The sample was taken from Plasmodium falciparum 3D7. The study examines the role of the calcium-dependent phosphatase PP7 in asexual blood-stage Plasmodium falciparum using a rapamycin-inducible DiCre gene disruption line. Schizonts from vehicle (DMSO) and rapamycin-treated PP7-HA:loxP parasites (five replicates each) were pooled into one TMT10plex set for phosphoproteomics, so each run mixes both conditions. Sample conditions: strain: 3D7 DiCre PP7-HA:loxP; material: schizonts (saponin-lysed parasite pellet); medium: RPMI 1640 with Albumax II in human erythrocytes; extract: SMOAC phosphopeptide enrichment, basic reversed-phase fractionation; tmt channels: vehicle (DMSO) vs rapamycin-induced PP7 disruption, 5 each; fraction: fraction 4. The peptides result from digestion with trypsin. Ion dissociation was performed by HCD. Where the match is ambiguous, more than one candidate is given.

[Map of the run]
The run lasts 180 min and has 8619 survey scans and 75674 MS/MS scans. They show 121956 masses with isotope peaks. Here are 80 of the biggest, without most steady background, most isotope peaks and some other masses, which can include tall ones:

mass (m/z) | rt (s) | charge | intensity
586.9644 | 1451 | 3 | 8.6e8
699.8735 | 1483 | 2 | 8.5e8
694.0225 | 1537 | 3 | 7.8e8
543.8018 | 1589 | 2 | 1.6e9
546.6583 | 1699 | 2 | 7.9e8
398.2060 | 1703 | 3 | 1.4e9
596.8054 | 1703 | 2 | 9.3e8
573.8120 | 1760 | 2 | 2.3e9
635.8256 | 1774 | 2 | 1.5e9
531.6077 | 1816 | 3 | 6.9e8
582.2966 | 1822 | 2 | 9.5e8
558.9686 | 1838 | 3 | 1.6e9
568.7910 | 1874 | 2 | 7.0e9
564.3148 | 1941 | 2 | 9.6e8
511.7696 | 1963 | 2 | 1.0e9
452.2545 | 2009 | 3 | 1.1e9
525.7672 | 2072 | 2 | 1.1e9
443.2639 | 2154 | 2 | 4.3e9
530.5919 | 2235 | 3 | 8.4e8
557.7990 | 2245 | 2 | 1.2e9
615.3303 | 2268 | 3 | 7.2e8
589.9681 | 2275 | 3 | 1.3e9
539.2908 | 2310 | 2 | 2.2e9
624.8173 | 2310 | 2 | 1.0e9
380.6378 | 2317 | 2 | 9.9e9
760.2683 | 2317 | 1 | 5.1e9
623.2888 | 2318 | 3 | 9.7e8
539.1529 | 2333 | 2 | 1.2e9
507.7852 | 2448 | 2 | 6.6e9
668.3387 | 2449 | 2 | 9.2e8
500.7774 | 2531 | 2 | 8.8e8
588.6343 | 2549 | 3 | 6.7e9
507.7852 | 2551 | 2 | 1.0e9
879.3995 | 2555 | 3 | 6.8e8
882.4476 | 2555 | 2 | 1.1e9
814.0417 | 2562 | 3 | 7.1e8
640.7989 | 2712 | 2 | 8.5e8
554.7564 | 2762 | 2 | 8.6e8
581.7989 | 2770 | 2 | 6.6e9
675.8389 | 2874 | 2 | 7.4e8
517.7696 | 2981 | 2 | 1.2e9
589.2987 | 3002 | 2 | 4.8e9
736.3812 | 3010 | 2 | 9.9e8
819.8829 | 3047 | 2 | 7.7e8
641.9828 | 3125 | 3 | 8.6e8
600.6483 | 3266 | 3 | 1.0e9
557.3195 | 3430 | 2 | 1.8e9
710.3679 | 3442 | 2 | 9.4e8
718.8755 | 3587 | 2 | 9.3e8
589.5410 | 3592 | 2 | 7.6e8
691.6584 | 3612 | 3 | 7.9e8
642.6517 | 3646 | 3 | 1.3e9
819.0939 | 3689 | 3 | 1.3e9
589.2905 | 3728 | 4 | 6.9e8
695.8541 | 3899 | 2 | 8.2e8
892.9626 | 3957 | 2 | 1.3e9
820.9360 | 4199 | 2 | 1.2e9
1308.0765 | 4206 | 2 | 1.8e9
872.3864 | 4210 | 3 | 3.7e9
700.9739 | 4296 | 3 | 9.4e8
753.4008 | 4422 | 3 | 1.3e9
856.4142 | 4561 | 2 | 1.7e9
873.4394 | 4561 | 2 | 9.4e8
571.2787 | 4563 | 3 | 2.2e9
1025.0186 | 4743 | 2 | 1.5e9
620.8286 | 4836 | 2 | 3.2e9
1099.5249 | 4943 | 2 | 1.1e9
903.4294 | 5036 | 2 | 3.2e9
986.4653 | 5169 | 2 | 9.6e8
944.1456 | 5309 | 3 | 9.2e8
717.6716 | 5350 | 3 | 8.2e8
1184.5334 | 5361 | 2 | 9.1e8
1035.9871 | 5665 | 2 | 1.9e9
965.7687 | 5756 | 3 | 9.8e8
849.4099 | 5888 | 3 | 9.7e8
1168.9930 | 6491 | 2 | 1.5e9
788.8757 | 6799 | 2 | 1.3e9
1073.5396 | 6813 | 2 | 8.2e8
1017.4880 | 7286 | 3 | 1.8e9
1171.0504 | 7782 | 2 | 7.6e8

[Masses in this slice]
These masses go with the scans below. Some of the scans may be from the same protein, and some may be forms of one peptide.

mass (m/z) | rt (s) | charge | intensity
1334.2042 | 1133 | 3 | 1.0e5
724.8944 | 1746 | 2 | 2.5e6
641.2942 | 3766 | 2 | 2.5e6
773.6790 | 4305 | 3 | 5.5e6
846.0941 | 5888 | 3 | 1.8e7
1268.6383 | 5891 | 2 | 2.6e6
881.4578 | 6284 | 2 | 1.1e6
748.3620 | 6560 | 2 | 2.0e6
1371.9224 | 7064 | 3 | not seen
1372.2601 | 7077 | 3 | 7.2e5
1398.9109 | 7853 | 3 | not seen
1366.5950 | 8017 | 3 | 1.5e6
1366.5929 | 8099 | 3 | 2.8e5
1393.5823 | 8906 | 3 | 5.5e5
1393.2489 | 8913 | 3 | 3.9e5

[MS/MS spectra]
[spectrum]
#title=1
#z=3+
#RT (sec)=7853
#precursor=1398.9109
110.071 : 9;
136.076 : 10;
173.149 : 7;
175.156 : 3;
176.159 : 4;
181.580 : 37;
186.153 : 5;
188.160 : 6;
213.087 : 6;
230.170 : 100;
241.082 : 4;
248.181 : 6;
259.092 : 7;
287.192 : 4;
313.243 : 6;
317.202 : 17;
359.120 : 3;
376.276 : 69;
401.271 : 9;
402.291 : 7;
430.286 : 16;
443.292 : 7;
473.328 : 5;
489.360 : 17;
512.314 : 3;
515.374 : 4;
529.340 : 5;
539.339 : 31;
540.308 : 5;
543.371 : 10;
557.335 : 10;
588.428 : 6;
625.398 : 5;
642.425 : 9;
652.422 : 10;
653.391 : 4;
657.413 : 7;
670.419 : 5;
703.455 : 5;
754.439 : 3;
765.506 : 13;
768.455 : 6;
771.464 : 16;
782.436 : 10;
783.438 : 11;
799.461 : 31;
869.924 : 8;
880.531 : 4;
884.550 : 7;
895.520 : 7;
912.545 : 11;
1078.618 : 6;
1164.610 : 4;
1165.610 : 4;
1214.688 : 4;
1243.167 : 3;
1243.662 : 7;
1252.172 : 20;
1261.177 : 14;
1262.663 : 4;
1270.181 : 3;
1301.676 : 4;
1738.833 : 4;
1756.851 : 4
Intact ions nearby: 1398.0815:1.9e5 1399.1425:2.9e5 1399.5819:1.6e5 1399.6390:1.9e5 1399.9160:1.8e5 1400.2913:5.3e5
Peptide: (+229.16)-SIINNNNDNNNEDDDDNDM(+15.99)LS(+79.97)VMYS(+79.97)NDDVIK(+229.16) at M+1 70%; (+229.16)-SIINNNNDNNNEDDDDNDM(+15.99)LSVMY(+79.97)S(+79.97)NDDVIK(+229.16) at M+1 10%; other 20%
These differ only in where the modification sits.
Assigned peaks (top candidate):
intact tag 230.170
y1 376.276
y2 489.360
b1 317.202
b2 430.286
b3 543.371
immonium Y 136.076
a2 402.291
b4 657.413
y3 588.428
y4 703.455
y8-H3PO4 M+1 1165.610
y8-H3PO4 1164.610
a3 515.374
internal NED 359.120

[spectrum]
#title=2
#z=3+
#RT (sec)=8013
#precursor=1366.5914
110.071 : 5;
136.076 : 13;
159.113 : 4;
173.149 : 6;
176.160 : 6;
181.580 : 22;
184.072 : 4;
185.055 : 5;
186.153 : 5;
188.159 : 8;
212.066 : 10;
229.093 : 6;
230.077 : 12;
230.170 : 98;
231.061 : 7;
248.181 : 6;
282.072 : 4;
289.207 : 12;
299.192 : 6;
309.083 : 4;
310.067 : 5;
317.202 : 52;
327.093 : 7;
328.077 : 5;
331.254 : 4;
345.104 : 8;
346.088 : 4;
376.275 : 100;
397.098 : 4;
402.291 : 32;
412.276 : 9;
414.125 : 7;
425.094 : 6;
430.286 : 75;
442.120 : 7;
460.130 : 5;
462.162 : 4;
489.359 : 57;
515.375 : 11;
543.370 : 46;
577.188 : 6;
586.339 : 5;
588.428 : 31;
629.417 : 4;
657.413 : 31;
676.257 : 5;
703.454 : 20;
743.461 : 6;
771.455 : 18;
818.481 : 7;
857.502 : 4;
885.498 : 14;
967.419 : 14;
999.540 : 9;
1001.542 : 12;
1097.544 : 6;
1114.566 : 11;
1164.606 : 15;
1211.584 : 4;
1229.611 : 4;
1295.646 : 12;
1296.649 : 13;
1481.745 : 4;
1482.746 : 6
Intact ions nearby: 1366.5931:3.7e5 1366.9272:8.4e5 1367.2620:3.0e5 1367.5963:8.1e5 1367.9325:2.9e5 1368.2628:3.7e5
Peptide: (+229.16)-SIINNNNDNNNEDDDDNDMLSVMYS(+79.97)NDDVIK(+229.16) 99%
Assigned peaks:
y1 376.275
intact tag 230.170
b2 430.286
y2 489.359
b1 317.202
b3 543.370
a2 402.291
y3 588.428
b4 657.413
y4 703.454
b5 771.455
y8-H3PO4 1164.606
b6 885.498
immonium Y 136.076
y9-H3PO4 M+1 1296.649
y9-H3PO4 1295.646
y7-H3PO4 1001.542
a1 289.207
internal ND 230.077
a3 515.375
b8 1114.566
b2-H2O 412.276
b7 999.540
internal DDN 345.104
y5 818.481
internal DD 231.061
a5 743.461
y11-H3PO4 M+1 1482.746
b8-NH3 1097.544
internal NN 229.093
internal DDDN 460.130
a6 857.502
a4 629.417
b9-NH3 1211.584
internal DDD 346.088
y11-H3PO4 1481.745

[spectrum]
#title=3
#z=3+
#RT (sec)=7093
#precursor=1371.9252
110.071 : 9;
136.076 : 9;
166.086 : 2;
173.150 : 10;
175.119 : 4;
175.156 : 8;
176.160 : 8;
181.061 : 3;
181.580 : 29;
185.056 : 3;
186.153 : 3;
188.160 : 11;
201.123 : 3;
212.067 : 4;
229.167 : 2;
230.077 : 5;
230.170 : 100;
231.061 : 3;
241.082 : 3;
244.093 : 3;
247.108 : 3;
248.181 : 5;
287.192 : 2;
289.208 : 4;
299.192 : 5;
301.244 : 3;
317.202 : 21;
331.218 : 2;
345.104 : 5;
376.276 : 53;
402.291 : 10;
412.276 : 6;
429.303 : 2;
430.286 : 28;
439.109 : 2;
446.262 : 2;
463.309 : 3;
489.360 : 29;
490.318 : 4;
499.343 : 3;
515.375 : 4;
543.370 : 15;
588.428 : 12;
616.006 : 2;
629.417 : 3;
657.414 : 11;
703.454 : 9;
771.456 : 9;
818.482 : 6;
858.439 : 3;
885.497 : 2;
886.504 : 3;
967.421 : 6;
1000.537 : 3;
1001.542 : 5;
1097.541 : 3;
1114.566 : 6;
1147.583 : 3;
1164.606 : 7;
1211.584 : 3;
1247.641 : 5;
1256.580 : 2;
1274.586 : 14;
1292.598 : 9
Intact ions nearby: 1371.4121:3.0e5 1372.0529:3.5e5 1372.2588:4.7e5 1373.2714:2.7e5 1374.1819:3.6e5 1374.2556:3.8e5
Peptide: (+229.16)-SIINNNNDNNNEDDDDNDMLSVM(+15.99)YS(+79.97)NDDVIK(+229.16) 45%; (+229.16)-SIINNNNDNNNEDDDDNDM(+15.99)LSVMYS(+79.97)NDDVIK(+229.16) 45%
These differ only in where the modification sits.
Assigned peaks (top candidate):
intact tag 230.170
y1 376.276
y2 489.360
b2 430.286
b1 317.202
b3 543.370
y3 588.428
b4 657.414
a2 402.291
b5 771.456
immonium Y 136.076
y4 703.454
y8-H3PO4 1164.606
y5 818.482
b8 1114.566
b2-H2O 412.276
internal ND 230.077
internal DDN 345.104
y7-H3PO4 1001.542
a1 289.208
a3 515.375
internal DD 231.061
b8-NH3 1097.541
b9-NH3 1211.584
a4 629.417
internal NE 244.093
internal LS 201.123
b6 885.497

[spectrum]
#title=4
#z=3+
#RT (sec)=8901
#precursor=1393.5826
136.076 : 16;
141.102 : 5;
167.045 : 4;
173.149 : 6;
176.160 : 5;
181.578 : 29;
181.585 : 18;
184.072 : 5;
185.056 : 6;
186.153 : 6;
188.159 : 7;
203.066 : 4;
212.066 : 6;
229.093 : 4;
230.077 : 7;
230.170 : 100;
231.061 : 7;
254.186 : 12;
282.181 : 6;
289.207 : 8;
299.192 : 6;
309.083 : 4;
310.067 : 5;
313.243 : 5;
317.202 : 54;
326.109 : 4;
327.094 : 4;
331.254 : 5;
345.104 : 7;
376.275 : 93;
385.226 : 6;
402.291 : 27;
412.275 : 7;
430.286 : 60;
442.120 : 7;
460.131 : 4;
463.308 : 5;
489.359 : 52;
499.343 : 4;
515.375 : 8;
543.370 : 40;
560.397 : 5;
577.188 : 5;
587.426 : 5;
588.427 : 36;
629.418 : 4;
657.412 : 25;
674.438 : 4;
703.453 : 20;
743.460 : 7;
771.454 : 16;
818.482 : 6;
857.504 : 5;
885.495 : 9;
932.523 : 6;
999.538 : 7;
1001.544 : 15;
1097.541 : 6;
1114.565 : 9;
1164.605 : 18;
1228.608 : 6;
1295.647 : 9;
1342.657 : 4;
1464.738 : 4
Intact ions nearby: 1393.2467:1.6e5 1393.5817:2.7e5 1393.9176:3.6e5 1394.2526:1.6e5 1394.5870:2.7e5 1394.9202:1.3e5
Peptide: (+229.16)-SIINNNNDNNNEDDDDNDMLS(+79.97)VMYS(+79.97)NDDVIK(+229.16) at M+1 99%
Assigned peaks:
intact tag 230.170
y1 376.275
b2 430.286
b1 317.202
y2 489.359
b3 543.370
y3 588.427
a2 402.291
b4 657.412
y4 703.453
y8-H3PO4 1164.605
immonium Y 136.076
b5 771.454
y7-H3PO4 1001.544
b6 885.495
b8 1114.565
y9-H3PO4 1295.647
a1 289.207
a3 515.375
b7 999.538
internal ND 230.077
internal DDN 345.104
a5 743.460
internal DD 231.061
b2-H2O 412.275
b8-NH3 1097.541
y6 932.523
y5 818.482
b9 1228.608
a6 857.504
internal DDDN 460.131
internal NN 229.093
b10 1342.657
a4 629.418
internal DD-CO 203.066

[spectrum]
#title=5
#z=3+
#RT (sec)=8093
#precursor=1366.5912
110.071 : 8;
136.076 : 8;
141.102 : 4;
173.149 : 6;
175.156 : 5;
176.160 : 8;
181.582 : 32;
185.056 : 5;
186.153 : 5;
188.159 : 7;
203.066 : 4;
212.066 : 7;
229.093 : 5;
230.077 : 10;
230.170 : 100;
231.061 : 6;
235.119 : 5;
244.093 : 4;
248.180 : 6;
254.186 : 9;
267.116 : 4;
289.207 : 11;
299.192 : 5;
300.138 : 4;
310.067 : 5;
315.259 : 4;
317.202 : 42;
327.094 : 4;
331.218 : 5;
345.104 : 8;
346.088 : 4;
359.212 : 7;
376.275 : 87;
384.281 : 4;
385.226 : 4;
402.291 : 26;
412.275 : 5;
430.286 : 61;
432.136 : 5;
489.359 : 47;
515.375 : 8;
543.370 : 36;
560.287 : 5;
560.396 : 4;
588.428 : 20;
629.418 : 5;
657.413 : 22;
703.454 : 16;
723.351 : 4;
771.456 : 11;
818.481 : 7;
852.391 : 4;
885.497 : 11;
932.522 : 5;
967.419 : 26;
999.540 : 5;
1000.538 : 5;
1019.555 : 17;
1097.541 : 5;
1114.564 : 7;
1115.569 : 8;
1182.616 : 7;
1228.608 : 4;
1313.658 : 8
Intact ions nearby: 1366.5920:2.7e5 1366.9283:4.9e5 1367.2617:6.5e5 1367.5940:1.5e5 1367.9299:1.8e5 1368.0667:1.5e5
The same precursor as scan 2. A modification may sit on another residue here, which would move the fragments between the two sites. The peaks in common include scan 2's b6, b7, b8, y1, y2, y3, y4 and y5.
Peptide: (+229.16)-SIINNNNDNNNEDDDDNDMLS(+79.97)VMYSNDDVIK(+229.16) 99%
Assigned peaks:
intact tag 230.170
y1 376.275
b2 430.286
y2 489.359
b1 317.202
b3 543.370
a2 402.291
b4 657.413
y3 588.428
y7 1019.555
y4 703.454
a1 289.207
b5 771.456
b6 885.497
internal ND 230.077
y9 1313.658
internal DDN 345.104
immonium Y 136.076
a3 515.375
b8 M+1 1115.569
y8 1182.616
y5 818.481
b8 1114.564
internal DD 231.061
y6 932.522
b7 M+1 1000.538
b2-H2O 412.275
a4 629.418
b8-NH3 1097.541
internal NN 229.093
b7 999.540
internal SNDD 432.136
b9 1228.608
internal DDD 346.088
internal NE 244.093
internal DD-CO 203.066

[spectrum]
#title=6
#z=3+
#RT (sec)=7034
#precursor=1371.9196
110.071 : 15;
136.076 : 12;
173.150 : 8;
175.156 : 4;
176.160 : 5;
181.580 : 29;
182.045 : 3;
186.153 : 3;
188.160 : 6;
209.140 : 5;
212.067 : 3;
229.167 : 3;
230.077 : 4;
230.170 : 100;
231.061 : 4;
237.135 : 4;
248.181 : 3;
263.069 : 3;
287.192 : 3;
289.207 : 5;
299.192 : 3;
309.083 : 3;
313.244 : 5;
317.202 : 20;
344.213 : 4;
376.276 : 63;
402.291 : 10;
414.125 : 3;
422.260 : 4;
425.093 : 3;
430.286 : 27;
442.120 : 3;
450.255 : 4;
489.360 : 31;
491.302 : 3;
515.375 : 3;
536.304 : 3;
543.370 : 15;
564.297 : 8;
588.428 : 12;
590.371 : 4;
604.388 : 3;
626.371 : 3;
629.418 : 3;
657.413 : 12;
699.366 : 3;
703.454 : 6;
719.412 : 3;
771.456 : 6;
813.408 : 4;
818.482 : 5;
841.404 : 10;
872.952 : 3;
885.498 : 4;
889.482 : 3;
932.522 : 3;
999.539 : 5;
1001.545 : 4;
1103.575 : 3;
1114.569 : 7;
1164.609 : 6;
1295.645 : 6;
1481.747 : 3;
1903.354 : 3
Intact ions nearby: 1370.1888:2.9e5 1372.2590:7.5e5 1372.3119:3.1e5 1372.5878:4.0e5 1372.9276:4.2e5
Compared with scan 2, the neutral mass is about 15.98 Da heavier. Recurring here: that scan's b6, b7, b8, y1, y2, y3, y4 and y5.
Peptide: (+229.16)-SIINNNNDNNNEDDDDNDM(+15.99)LSVMYS(+79.97)NDDVIK(+229.16) 99%
Assigned peaks:
intact tag 230.170
y1 376.276
y2 489.360
b2 430.286
b1 317.202
b3 543.370
immonium Y 136.076
y3 588.428
b4 657.413
a2 402.291
b8 1114.569
y8-H3PO4 1164.609
y9-H3PO4 1295.645
y4 703.454
b5 771.456
b7 999.539
a1 289.207
y5 818.482
y7-H3PO4 1001.545
b6 885.498
internal ND 230.077
internal DD 231.061
y6 932.522
y11-H3PO4 1481.747
a3 515.375
internal DM(+15.99) 263.069
a4 629.418

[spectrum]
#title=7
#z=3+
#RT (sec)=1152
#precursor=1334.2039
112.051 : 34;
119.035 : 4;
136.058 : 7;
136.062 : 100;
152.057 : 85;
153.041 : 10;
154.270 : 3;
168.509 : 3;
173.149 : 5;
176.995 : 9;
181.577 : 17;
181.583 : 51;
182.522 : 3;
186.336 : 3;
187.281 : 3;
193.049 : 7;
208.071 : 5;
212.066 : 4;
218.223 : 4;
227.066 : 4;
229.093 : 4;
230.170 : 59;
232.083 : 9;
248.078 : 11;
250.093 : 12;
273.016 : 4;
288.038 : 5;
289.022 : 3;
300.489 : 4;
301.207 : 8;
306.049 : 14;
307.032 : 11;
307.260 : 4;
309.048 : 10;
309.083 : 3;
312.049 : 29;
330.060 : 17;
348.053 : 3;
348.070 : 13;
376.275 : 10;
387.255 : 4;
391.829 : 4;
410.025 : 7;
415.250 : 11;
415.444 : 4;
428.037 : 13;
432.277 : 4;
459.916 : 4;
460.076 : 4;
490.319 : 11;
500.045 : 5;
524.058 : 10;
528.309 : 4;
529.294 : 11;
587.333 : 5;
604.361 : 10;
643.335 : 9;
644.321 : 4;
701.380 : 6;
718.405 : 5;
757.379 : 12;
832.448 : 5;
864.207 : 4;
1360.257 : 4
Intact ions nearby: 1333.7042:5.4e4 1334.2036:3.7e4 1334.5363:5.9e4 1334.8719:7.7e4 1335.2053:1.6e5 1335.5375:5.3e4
Peptide: (+229.16)-Y(+79.97)NHS(+79.97)S(+79.97)NRNDIHNLYYM(+15.99)EENVS(+79.97)HNNNK(+229.16) 10%; (+229.16)-Y(+79.97)NHS(+79.97)SNRNDIHNLY(+79.97)YM(+15.99)EENVS(+79.97)HNNNK(+229.16) 10%; (+229.16)-Y(+79.97)NHS(+79.97)SNRNDIHNLYY(+79.97)M(+15.99)EENVS(+79.97)HNNNK(+229.16) 5%; (+229.16)-Y(+79.97)NHSS(+79.97)NRNDIHNLY(+79.97)YM(+15.99)EENVS(+79.97)HNNNK(+229.16) 5%; other 70%
These differ only in where the modification sits.
Assigned peaks (top candidate):
intact tag 230.170
y2 490.319
y3 604.361
y1 376.275
y4-NH3 701.380
y4 718.405
y3-NH3 587.333

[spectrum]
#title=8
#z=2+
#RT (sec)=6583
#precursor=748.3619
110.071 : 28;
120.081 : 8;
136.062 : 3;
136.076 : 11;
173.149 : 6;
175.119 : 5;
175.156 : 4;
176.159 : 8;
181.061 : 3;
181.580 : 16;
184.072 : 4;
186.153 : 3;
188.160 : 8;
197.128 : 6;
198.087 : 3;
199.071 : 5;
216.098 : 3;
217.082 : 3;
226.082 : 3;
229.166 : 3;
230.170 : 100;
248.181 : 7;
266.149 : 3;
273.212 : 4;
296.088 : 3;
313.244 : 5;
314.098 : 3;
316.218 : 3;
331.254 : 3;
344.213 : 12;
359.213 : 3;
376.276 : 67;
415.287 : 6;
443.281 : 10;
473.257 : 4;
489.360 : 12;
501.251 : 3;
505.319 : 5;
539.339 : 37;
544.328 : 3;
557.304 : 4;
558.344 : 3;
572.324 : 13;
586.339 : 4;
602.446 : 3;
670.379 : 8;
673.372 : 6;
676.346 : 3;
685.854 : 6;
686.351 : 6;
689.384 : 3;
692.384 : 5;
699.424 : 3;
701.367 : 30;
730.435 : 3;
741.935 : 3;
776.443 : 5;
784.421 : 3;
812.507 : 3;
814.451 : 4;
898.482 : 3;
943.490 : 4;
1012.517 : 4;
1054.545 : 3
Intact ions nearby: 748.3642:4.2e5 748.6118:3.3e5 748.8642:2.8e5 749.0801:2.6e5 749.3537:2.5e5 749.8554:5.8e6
Peptide: (+229.16)-NEVS(+79.97)ST(+79.97)IK(+229.16) 20%; (+229.16)-NEVSS(+79.97)T(+79.97)IK(+229.16) 20%; (+229.16)-NEVS(+79.97)S(+79.97)TIK(+229.16) 15%; other 45%
These differ only in where the modification sits.
Assigned peaks (top candidate):
intact tag 230.170
y1 376.276
b3 572.324
b1 344.213
y2 489.360
y3 670.379
b2 473.257
a3 544.328
a1 316.218
y7-H3PO4 1054.545

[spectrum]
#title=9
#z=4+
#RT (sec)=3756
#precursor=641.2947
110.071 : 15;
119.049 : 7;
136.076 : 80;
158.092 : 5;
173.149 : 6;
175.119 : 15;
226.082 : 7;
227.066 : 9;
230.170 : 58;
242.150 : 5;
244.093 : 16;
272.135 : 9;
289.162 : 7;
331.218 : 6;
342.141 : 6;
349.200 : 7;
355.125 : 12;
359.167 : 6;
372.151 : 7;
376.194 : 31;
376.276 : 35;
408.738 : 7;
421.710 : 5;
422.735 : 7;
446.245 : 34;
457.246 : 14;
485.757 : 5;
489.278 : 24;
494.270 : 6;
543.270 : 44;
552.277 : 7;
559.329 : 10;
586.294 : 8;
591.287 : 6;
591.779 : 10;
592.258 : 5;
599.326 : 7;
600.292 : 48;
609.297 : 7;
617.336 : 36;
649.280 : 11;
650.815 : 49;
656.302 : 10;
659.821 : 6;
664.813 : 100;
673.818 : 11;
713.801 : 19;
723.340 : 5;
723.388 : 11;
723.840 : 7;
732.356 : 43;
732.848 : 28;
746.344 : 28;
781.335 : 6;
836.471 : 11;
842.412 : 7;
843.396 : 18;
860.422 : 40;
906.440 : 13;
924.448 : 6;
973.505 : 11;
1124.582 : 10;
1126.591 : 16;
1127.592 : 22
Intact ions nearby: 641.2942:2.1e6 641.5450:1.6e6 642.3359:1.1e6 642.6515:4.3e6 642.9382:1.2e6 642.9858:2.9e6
Peptide: (+229.16)-SRSHFS(+79.97)GDNEYIQDQLSNR 95%
Assigned peaks:
b10-H3PO4^2+ 664.813
immonium Y 136.076
intact tag 230.170
b9-H3PO4^2+ 600.292
b8-H3PO4^2+ 543.270
y6 732.356
y7 860.422
y5 617.336
y3 376.194
b11-H3PO4^2+ 746.344
y4 489.278
b10^2+ 713.801
y7-NH3 843.396
internal NE 244.093
y1 175.119
immonium H 110.071
b6-H3PO4^2+ 457.246
b9^2+ 649.280
y8 973.505
y2-NH3 272.135
internal NE-H2O 226.082
y7-H2O 842.412
internal QDQ 372.151
b5^2+ 422.735
y2 289.162
y5-H2O 599.326
b4^2+ 349.200
y3-NH3 359.167
internal IQ 242.150
y7-H2O^2+ 421.710
b7-H3PO4^2+ 485.757
y1-NH3 158.092
b8^2+ 592.258

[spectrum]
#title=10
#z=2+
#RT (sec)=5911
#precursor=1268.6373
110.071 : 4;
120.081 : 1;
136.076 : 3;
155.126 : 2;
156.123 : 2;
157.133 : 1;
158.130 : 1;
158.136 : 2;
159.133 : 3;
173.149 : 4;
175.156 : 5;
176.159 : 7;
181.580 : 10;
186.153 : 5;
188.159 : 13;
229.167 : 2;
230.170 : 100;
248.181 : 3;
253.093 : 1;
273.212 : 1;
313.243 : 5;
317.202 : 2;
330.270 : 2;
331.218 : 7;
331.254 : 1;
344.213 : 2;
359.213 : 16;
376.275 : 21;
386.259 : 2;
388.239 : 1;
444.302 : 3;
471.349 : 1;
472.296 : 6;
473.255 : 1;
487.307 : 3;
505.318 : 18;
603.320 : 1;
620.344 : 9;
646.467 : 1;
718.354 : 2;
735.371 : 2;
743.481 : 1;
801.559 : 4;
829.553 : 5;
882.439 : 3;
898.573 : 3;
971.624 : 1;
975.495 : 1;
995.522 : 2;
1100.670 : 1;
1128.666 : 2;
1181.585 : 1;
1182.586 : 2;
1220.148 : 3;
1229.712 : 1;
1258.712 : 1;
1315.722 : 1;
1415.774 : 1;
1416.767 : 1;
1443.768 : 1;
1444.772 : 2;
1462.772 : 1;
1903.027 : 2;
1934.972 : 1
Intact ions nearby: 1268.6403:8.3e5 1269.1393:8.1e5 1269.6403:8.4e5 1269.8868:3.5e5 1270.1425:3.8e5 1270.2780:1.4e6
Peptide: (+229.16)-ELK(+229.16)S(+79.97)TEEGELFDDEK(+229.16) 70%; (+229.16)-ELK(+229.16)ST(+79.97)EEGELFDDEK(+229.16) 30%
These differ only in where the modification sits.
Assigned peaks (top candidate):
intact tag 230.170
y1 376.275
y2 505.318
b1 359.213
y3 620.344
a1 331.218
b2 472.296
b3 829.553
a3 801.559
y2-H2O 487.307
a2 444.302
y5 882.439
b4-H3PO4 898.573
y4 735.371
b9-H3PO4 M+1 1444.772
b6-H3PO4 1128.666
y8 M+1 1182.586
y6 995.522
b9-H3PO4 1443.768
immonium F 120.081
y8 1181.585
y3-NH3 603.320

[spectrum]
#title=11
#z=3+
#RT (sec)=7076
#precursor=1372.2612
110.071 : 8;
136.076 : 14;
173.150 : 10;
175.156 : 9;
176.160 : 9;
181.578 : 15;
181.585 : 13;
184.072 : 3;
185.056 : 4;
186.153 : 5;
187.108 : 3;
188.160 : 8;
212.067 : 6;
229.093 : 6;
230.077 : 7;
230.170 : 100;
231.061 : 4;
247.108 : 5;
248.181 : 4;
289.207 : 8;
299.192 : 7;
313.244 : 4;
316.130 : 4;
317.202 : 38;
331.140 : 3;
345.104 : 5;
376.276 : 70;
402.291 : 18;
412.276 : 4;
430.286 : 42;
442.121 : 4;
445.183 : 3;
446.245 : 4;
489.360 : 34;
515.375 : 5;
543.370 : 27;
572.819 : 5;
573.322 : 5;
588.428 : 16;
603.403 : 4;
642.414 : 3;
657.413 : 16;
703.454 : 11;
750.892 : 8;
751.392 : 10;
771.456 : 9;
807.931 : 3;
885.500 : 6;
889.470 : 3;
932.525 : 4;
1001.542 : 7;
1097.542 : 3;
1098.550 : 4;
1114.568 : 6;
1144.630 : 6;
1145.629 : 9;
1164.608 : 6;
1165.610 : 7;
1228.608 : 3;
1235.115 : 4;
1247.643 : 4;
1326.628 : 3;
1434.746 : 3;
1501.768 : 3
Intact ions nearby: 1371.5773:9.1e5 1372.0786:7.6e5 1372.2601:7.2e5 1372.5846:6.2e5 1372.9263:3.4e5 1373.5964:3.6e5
Peptide: (+229.16)-SIINNNNDNNNEDDDDNDM(+15.99)LSVMYS(+79.97)NDDVIK(+229.16) at M+1 98%
Assigned peaks:
intact tag 230.170
y1 376.276
b2 430.286
b1 317.202
y2 489.360
b3 543.370
a2 402.291
b4 657.413
y3 588.428
immonium Y 136.076
y4 703.454
b5 771.456
a1 289.207
internal ND 230.077
y7-H3PO4 1001.542
y8-H3PO4 M+1 1165.610
b6 885.500
b8 1114.568
internal NN 229.093
y8-H3PO4 1164.608
internal DDN 345.104
a3 515.375
y6 932.525
b8-NH3 M+1 1098.550
internal DD 231.061
b2-H2O 412.276
b9 1228.608
internal SV 187.108
b8-NH3 1097.542

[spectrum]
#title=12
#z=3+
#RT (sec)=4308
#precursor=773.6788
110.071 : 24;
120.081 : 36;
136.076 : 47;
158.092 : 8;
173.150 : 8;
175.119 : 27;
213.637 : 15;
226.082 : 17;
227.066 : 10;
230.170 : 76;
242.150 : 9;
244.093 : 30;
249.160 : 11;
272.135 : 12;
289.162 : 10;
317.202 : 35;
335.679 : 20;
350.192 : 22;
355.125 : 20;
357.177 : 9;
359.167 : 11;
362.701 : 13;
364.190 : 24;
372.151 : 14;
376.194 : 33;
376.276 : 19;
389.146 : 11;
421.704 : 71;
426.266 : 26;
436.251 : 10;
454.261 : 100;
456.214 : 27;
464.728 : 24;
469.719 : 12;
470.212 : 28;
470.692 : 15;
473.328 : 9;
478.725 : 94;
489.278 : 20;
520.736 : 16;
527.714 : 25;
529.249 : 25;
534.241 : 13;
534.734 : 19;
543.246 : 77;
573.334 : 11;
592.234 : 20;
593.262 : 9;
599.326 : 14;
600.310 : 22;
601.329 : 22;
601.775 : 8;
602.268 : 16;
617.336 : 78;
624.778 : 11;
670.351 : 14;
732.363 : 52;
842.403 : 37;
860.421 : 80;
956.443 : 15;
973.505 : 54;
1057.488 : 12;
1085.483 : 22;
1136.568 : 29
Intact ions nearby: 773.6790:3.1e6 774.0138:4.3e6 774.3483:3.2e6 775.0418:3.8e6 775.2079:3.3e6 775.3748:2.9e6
Against scan 9, this peptide measures about 243.14 Da lighter. Recurring here: scan 9's y1, y2, y3, y4, y5, y6, y7 and y8. Moved by the same mass, divided by the ion's charge: scan 9's b8^2+ to 470.692 (b6^2+ here), b9^2+ to 527.714 (b7^2+ here), b10^2+ to 592.234 (b8^2+ here).
Peptide: (+229.16)-SHFS(+79.97)GDNEYIQDQLSNR 99%
Assigned peaks:
b2 454.261
b7-H3PO4^2+ 478.725
y7 860.421
y5 617.336
b8-H3PO4^2+ 543.246
intact tag 230.170
b6-H3PO4^2+ 421.704
y8 973.505
y6 732.363
immonium Y 136.076
b6-H3PO4 842.403
immonium F 120.081
b1 317.202
y3 376.194
internal NE 244.093
y9 1136.568
y1 175.119
a2 426.266
b7^2+ 527.714
immonium H 110.071
b5-H3PO4^2+ 364.190
y5-NH3 600.310
b8-H3PO4 1085.483
b3 601.329
y4 489.278
b4-H3PO4^2+ 335.679
b8^2+ 592.234
internal NE-H2O 226.082
b7-H3PO4 956.443
b6^2+ 470.692
internal QDQ 372.151
y5-H2O 599.326
b4-H3PO4 670.351
y2-NH3 272.135
y3-NH3 359.167
b9-H3PO4^2+ 624.778
a3 573.334
y2 289.162
b2-H2O 436.251
internal IQ 242.150
internal IQD 357.177
y1-NH3 158.092

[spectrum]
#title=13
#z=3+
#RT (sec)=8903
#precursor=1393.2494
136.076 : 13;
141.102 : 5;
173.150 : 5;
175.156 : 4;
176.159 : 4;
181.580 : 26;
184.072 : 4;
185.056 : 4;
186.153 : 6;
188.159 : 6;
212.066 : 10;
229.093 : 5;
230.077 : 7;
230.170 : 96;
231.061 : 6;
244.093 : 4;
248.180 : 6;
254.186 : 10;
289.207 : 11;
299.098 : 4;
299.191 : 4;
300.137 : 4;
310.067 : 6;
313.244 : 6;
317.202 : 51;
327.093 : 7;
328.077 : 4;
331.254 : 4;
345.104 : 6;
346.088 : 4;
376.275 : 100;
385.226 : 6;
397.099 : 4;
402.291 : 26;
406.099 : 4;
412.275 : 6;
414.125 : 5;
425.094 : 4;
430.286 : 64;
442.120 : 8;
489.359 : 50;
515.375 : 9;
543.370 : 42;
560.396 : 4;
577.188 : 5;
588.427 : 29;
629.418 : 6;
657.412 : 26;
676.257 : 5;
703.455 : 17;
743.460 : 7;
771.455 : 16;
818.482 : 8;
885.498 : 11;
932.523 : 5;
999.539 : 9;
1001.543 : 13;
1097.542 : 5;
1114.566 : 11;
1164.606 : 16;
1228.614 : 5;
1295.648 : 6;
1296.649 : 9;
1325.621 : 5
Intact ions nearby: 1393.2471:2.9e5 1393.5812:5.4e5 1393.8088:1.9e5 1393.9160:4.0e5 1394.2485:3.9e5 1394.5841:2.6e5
Relative to scan 2, this peptide measures about 79.97 Da heavier. Recurring here: that scan's b6, b7, b8, y1, y2, y3, y4 and y5.
Peptide: (+229.16)-SIINNNNDNNNEDDDDNDMLS(+79.97)VMYS(+79.97)NDDVIK(+229.16) 99%
Assigned peaks:
y1 376.275
intact tag 230.170
b2 430.286
b1 317.202
y2 489.359
b3 543.370
y3 588.427
a2 402.291
b4 657.412
y4 703.455
y8-H3PO4 1164.606
b5 771.455
y7-H3PO4 1001.543
immonium Y 136.076
b6 885.498
a1 289.207
b8 1114.566
a3 515.375
y9-H3PO4 M+1 1296.649
b7 999.539
y5 818.482
a5 743.460
internal ND 230.077
internal DD 231.061
y9-H3PO4 1295.648
internal DDN 345.104
b2-H2O 412.275
a4 629.418
b10-NH3 1325.621
b8-NH3 1097.542
internal NN 229.093
y6 932.523
b9 1228.614
internal DDD 346.088
internal NE 244.093

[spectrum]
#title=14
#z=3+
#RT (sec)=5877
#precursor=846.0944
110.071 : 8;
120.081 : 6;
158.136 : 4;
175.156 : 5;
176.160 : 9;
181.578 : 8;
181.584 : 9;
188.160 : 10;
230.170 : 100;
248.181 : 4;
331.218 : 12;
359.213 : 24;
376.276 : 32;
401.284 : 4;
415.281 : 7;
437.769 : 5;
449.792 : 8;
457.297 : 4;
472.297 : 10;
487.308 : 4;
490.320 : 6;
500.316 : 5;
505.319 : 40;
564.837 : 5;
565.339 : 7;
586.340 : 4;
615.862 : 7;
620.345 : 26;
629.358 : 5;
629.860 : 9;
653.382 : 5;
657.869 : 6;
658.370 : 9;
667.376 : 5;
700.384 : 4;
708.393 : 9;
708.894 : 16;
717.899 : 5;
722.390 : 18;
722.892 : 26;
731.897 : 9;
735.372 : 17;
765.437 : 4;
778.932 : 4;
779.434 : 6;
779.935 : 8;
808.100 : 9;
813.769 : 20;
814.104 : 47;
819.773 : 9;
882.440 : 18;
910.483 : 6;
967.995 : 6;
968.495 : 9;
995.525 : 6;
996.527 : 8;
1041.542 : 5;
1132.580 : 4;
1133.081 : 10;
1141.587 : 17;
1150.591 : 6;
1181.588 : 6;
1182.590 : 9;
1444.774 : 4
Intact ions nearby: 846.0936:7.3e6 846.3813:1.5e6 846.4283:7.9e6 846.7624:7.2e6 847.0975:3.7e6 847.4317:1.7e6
Peptide: (+229.16)-ELK(+229.16)S(+79.97)TEEGELFDDEK(+229.16) 90%; (+229.16)-ELK(+229.16)ST(+79.97)EEGELFDDEK(+229.16) 5%
These differ only in where the modification sits.
Assigned peaks (top candidate):
intact tag 230.170
y2 505.319
y1 376.276
y3 620.345
b9-H3PO4^2+ M+1 722.892
b1 359.213
y5 882.440
b9-H3PO4^2+ 722.390
y4 735.372
a1 331.218
b2 472.297
b8-H3PO4^2+ M+1 658.370
b4-H3PO4^2+ 449.792
b10-H3PO4^2+ M+2 779.935
b6-H3PO4^2+ M+1 565.339
b3^2+ 415.281
b8-H3PO4^2+ 657.869
immonium F 120.081
b10-H3PO4^2+ M+1 779.434
y6 995.525
y8 1181.588
b6-H3PO4^2+ 564.837
b7-H3PO4^2+ 629.358
b5-H3PO4^2+ 500.316
y2-H2O 487.308
b10-H3PO4^2+ 778.932

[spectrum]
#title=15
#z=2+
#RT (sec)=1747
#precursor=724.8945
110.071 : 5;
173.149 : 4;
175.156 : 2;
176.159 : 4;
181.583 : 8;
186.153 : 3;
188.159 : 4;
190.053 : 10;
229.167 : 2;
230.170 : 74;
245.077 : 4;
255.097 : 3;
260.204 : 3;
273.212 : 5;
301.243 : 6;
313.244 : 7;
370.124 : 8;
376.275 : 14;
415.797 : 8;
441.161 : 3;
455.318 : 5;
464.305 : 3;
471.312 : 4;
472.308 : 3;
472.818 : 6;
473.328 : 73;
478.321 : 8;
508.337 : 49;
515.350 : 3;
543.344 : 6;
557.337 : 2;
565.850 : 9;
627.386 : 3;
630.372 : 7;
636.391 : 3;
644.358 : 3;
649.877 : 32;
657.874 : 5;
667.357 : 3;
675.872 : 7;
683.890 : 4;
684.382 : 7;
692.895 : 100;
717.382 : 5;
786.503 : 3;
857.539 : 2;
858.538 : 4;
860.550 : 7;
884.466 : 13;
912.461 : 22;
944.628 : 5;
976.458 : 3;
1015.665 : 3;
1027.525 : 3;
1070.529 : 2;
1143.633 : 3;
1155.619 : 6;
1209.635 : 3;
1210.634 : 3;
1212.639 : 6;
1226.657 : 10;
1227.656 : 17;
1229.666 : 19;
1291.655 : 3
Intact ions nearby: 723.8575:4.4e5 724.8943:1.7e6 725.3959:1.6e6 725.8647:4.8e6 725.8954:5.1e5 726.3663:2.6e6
Peptide: (+42.01)-M(+15.99)EDANK(+229.16)PK(+229.16) 99%
Assigned peaks:
p-CH4SO^2+ 692.895
intact tag 230.170
y2 473.328
y5^2+ 508.337
b6-CH4SO 912.461
y1 376.275
b1 190.053
y6^2+ 565.850
b3-CH4SO 370.124
y7^2+ 630.372
internal ANK(+229.16) 543.344
y4^2+ 472.818
y4 944.628
y2-H2O 455.318
b2-CH4SO 255.097
y5 1015.665
y4-NH3^2+ 464.305
b4-CH4SO 441.161
b6 976.458
y6-NH3^2+ 557.337

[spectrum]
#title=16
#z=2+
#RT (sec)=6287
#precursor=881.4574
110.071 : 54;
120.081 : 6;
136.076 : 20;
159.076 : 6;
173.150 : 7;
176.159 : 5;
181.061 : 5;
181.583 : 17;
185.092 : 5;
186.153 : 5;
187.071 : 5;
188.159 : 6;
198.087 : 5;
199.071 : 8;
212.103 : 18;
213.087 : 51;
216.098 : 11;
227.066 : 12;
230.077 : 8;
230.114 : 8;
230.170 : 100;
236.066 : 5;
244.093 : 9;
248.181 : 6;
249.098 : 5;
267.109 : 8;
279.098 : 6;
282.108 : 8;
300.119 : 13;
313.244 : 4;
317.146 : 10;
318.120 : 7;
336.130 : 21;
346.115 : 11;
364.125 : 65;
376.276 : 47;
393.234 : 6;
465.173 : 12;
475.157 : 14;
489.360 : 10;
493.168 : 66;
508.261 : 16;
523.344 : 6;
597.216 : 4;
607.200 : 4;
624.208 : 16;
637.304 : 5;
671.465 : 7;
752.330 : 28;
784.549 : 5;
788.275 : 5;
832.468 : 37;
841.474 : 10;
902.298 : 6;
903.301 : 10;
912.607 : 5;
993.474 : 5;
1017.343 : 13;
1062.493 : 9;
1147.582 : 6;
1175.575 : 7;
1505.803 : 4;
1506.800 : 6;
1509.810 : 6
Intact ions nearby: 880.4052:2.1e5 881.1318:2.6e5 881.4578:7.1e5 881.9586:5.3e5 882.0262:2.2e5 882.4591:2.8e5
Peptide: (+229.16)-YDEDQLS(+79.97)LIK(+229.16) 99%
Assigned peaks:
intact tag 230.170
y1 376.276
p-H3PO4^2+ 832.468
b4 752.330
immonium Y 136.076
b2 508.261
y2 489.360
b7-H3PO4 1062.493
b8-H3PO4 1175.575
y4-H3PO4 671.465
b1 393.234
y6-H3PO4 912.607
y5-H3PO4 784.549
b3 637.304
b6 993.474

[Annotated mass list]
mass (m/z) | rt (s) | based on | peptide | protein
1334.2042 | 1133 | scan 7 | (+229.16)-Y(+79.97)NHS(+79.97)S(+79.97)NRNDIHNLYYM(+15.99)EENVS(+79.97)HNNNK(+229.16) (only a guess) | PFC0760c, if the peptide is right
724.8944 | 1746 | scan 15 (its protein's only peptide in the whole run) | (+42.01)-M(+15.99)EDANK(+229.16)PK(+229.16) | 40S ribosomal protein S19 (C0H5C2) (rests on one peptide)
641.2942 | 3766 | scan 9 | (+229.16)-SRSHFS(+79.97)GDNEYIQDQLSNR | PFC0760c
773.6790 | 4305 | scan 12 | (+229.16)-SHFS(+79.97)GDNEYIQDQLSNR | PFC0760c
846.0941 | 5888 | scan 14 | (+229.16)-ELK(+229.16)S(+79.97)TEEGELFDDEK(+229.16) (site uncertain) | PFC0760c
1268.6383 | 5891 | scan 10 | (+229.16)-ELK(+229.16)S(+79.97)TEEGELFDDEK(+229.16) (site uncertain) | PFC0760c
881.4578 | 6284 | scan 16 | (+229.16)-YDEDQLS(+79.97)LIK(+229.16) | PFC0760c
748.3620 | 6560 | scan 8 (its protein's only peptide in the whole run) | (+229.16)-NEVS(+79.97)ST(+79.97)IK(+229.16) (only a guess) | Surface-associated interspersed protein 4.2 (A0A2H4THP7), if the peptide is right (rests on one peptide)
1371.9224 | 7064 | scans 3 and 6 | (+229.16)-SIINNNNDNNNEDDDDNDM(+15.99)LSVMYS(+79.97)NDDVIK(+229.16) | PFC0760c
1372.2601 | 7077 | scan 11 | (+229.16)-SIINNNNDNNNEDDDDNDM(+15.99)LSVMYS(+79.97)NDDVIK(+229.16) at M+1 | PFC0760c
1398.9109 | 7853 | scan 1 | (+229.16)-SIINNNNDNNNEDDDDNDM(+15.99)LS(+79.97)VMYS(+79.97)NDDVIK(+229.16) at M+1 (uncertain) | PFC0760c, if the peptide is right
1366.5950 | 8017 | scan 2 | (+229.16)-SIINNNNDNNNEDDDDNDMLSVMYS(+79.97)NDDVIK(+229.16) | PFC0760c
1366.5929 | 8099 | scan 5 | (+229.16)-SIINNNNDNNNEDDDDNDMLS(+79.97)VMYSNDDVIK(+229.16) | PFC0760c
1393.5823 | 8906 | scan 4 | (+229.16)-SIINNNNDNNNEDDDDNDMLS(+79.97)VMYS(+79.97)NDDVIK(+229.16) at M+1 | PFC0760c
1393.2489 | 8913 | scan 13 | (+229.16)-SIINNNNDNNNEDDDDNDMLS(+79.97)VMYS(+79.97)NDDVIK(+229.16) | PFC0760c

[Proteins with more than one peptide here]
- Scans 2, 3, 4, 5, 6, 9, 10, 11, 12, 13, 14 and 16: 5 peptides of Protein PFC0760c (PFC0760c, O77384). These scans cover residues 59-68, 126-140, 563-581 and 899-929 of its 3394 residues. Scans 1 and 7 may belong here too.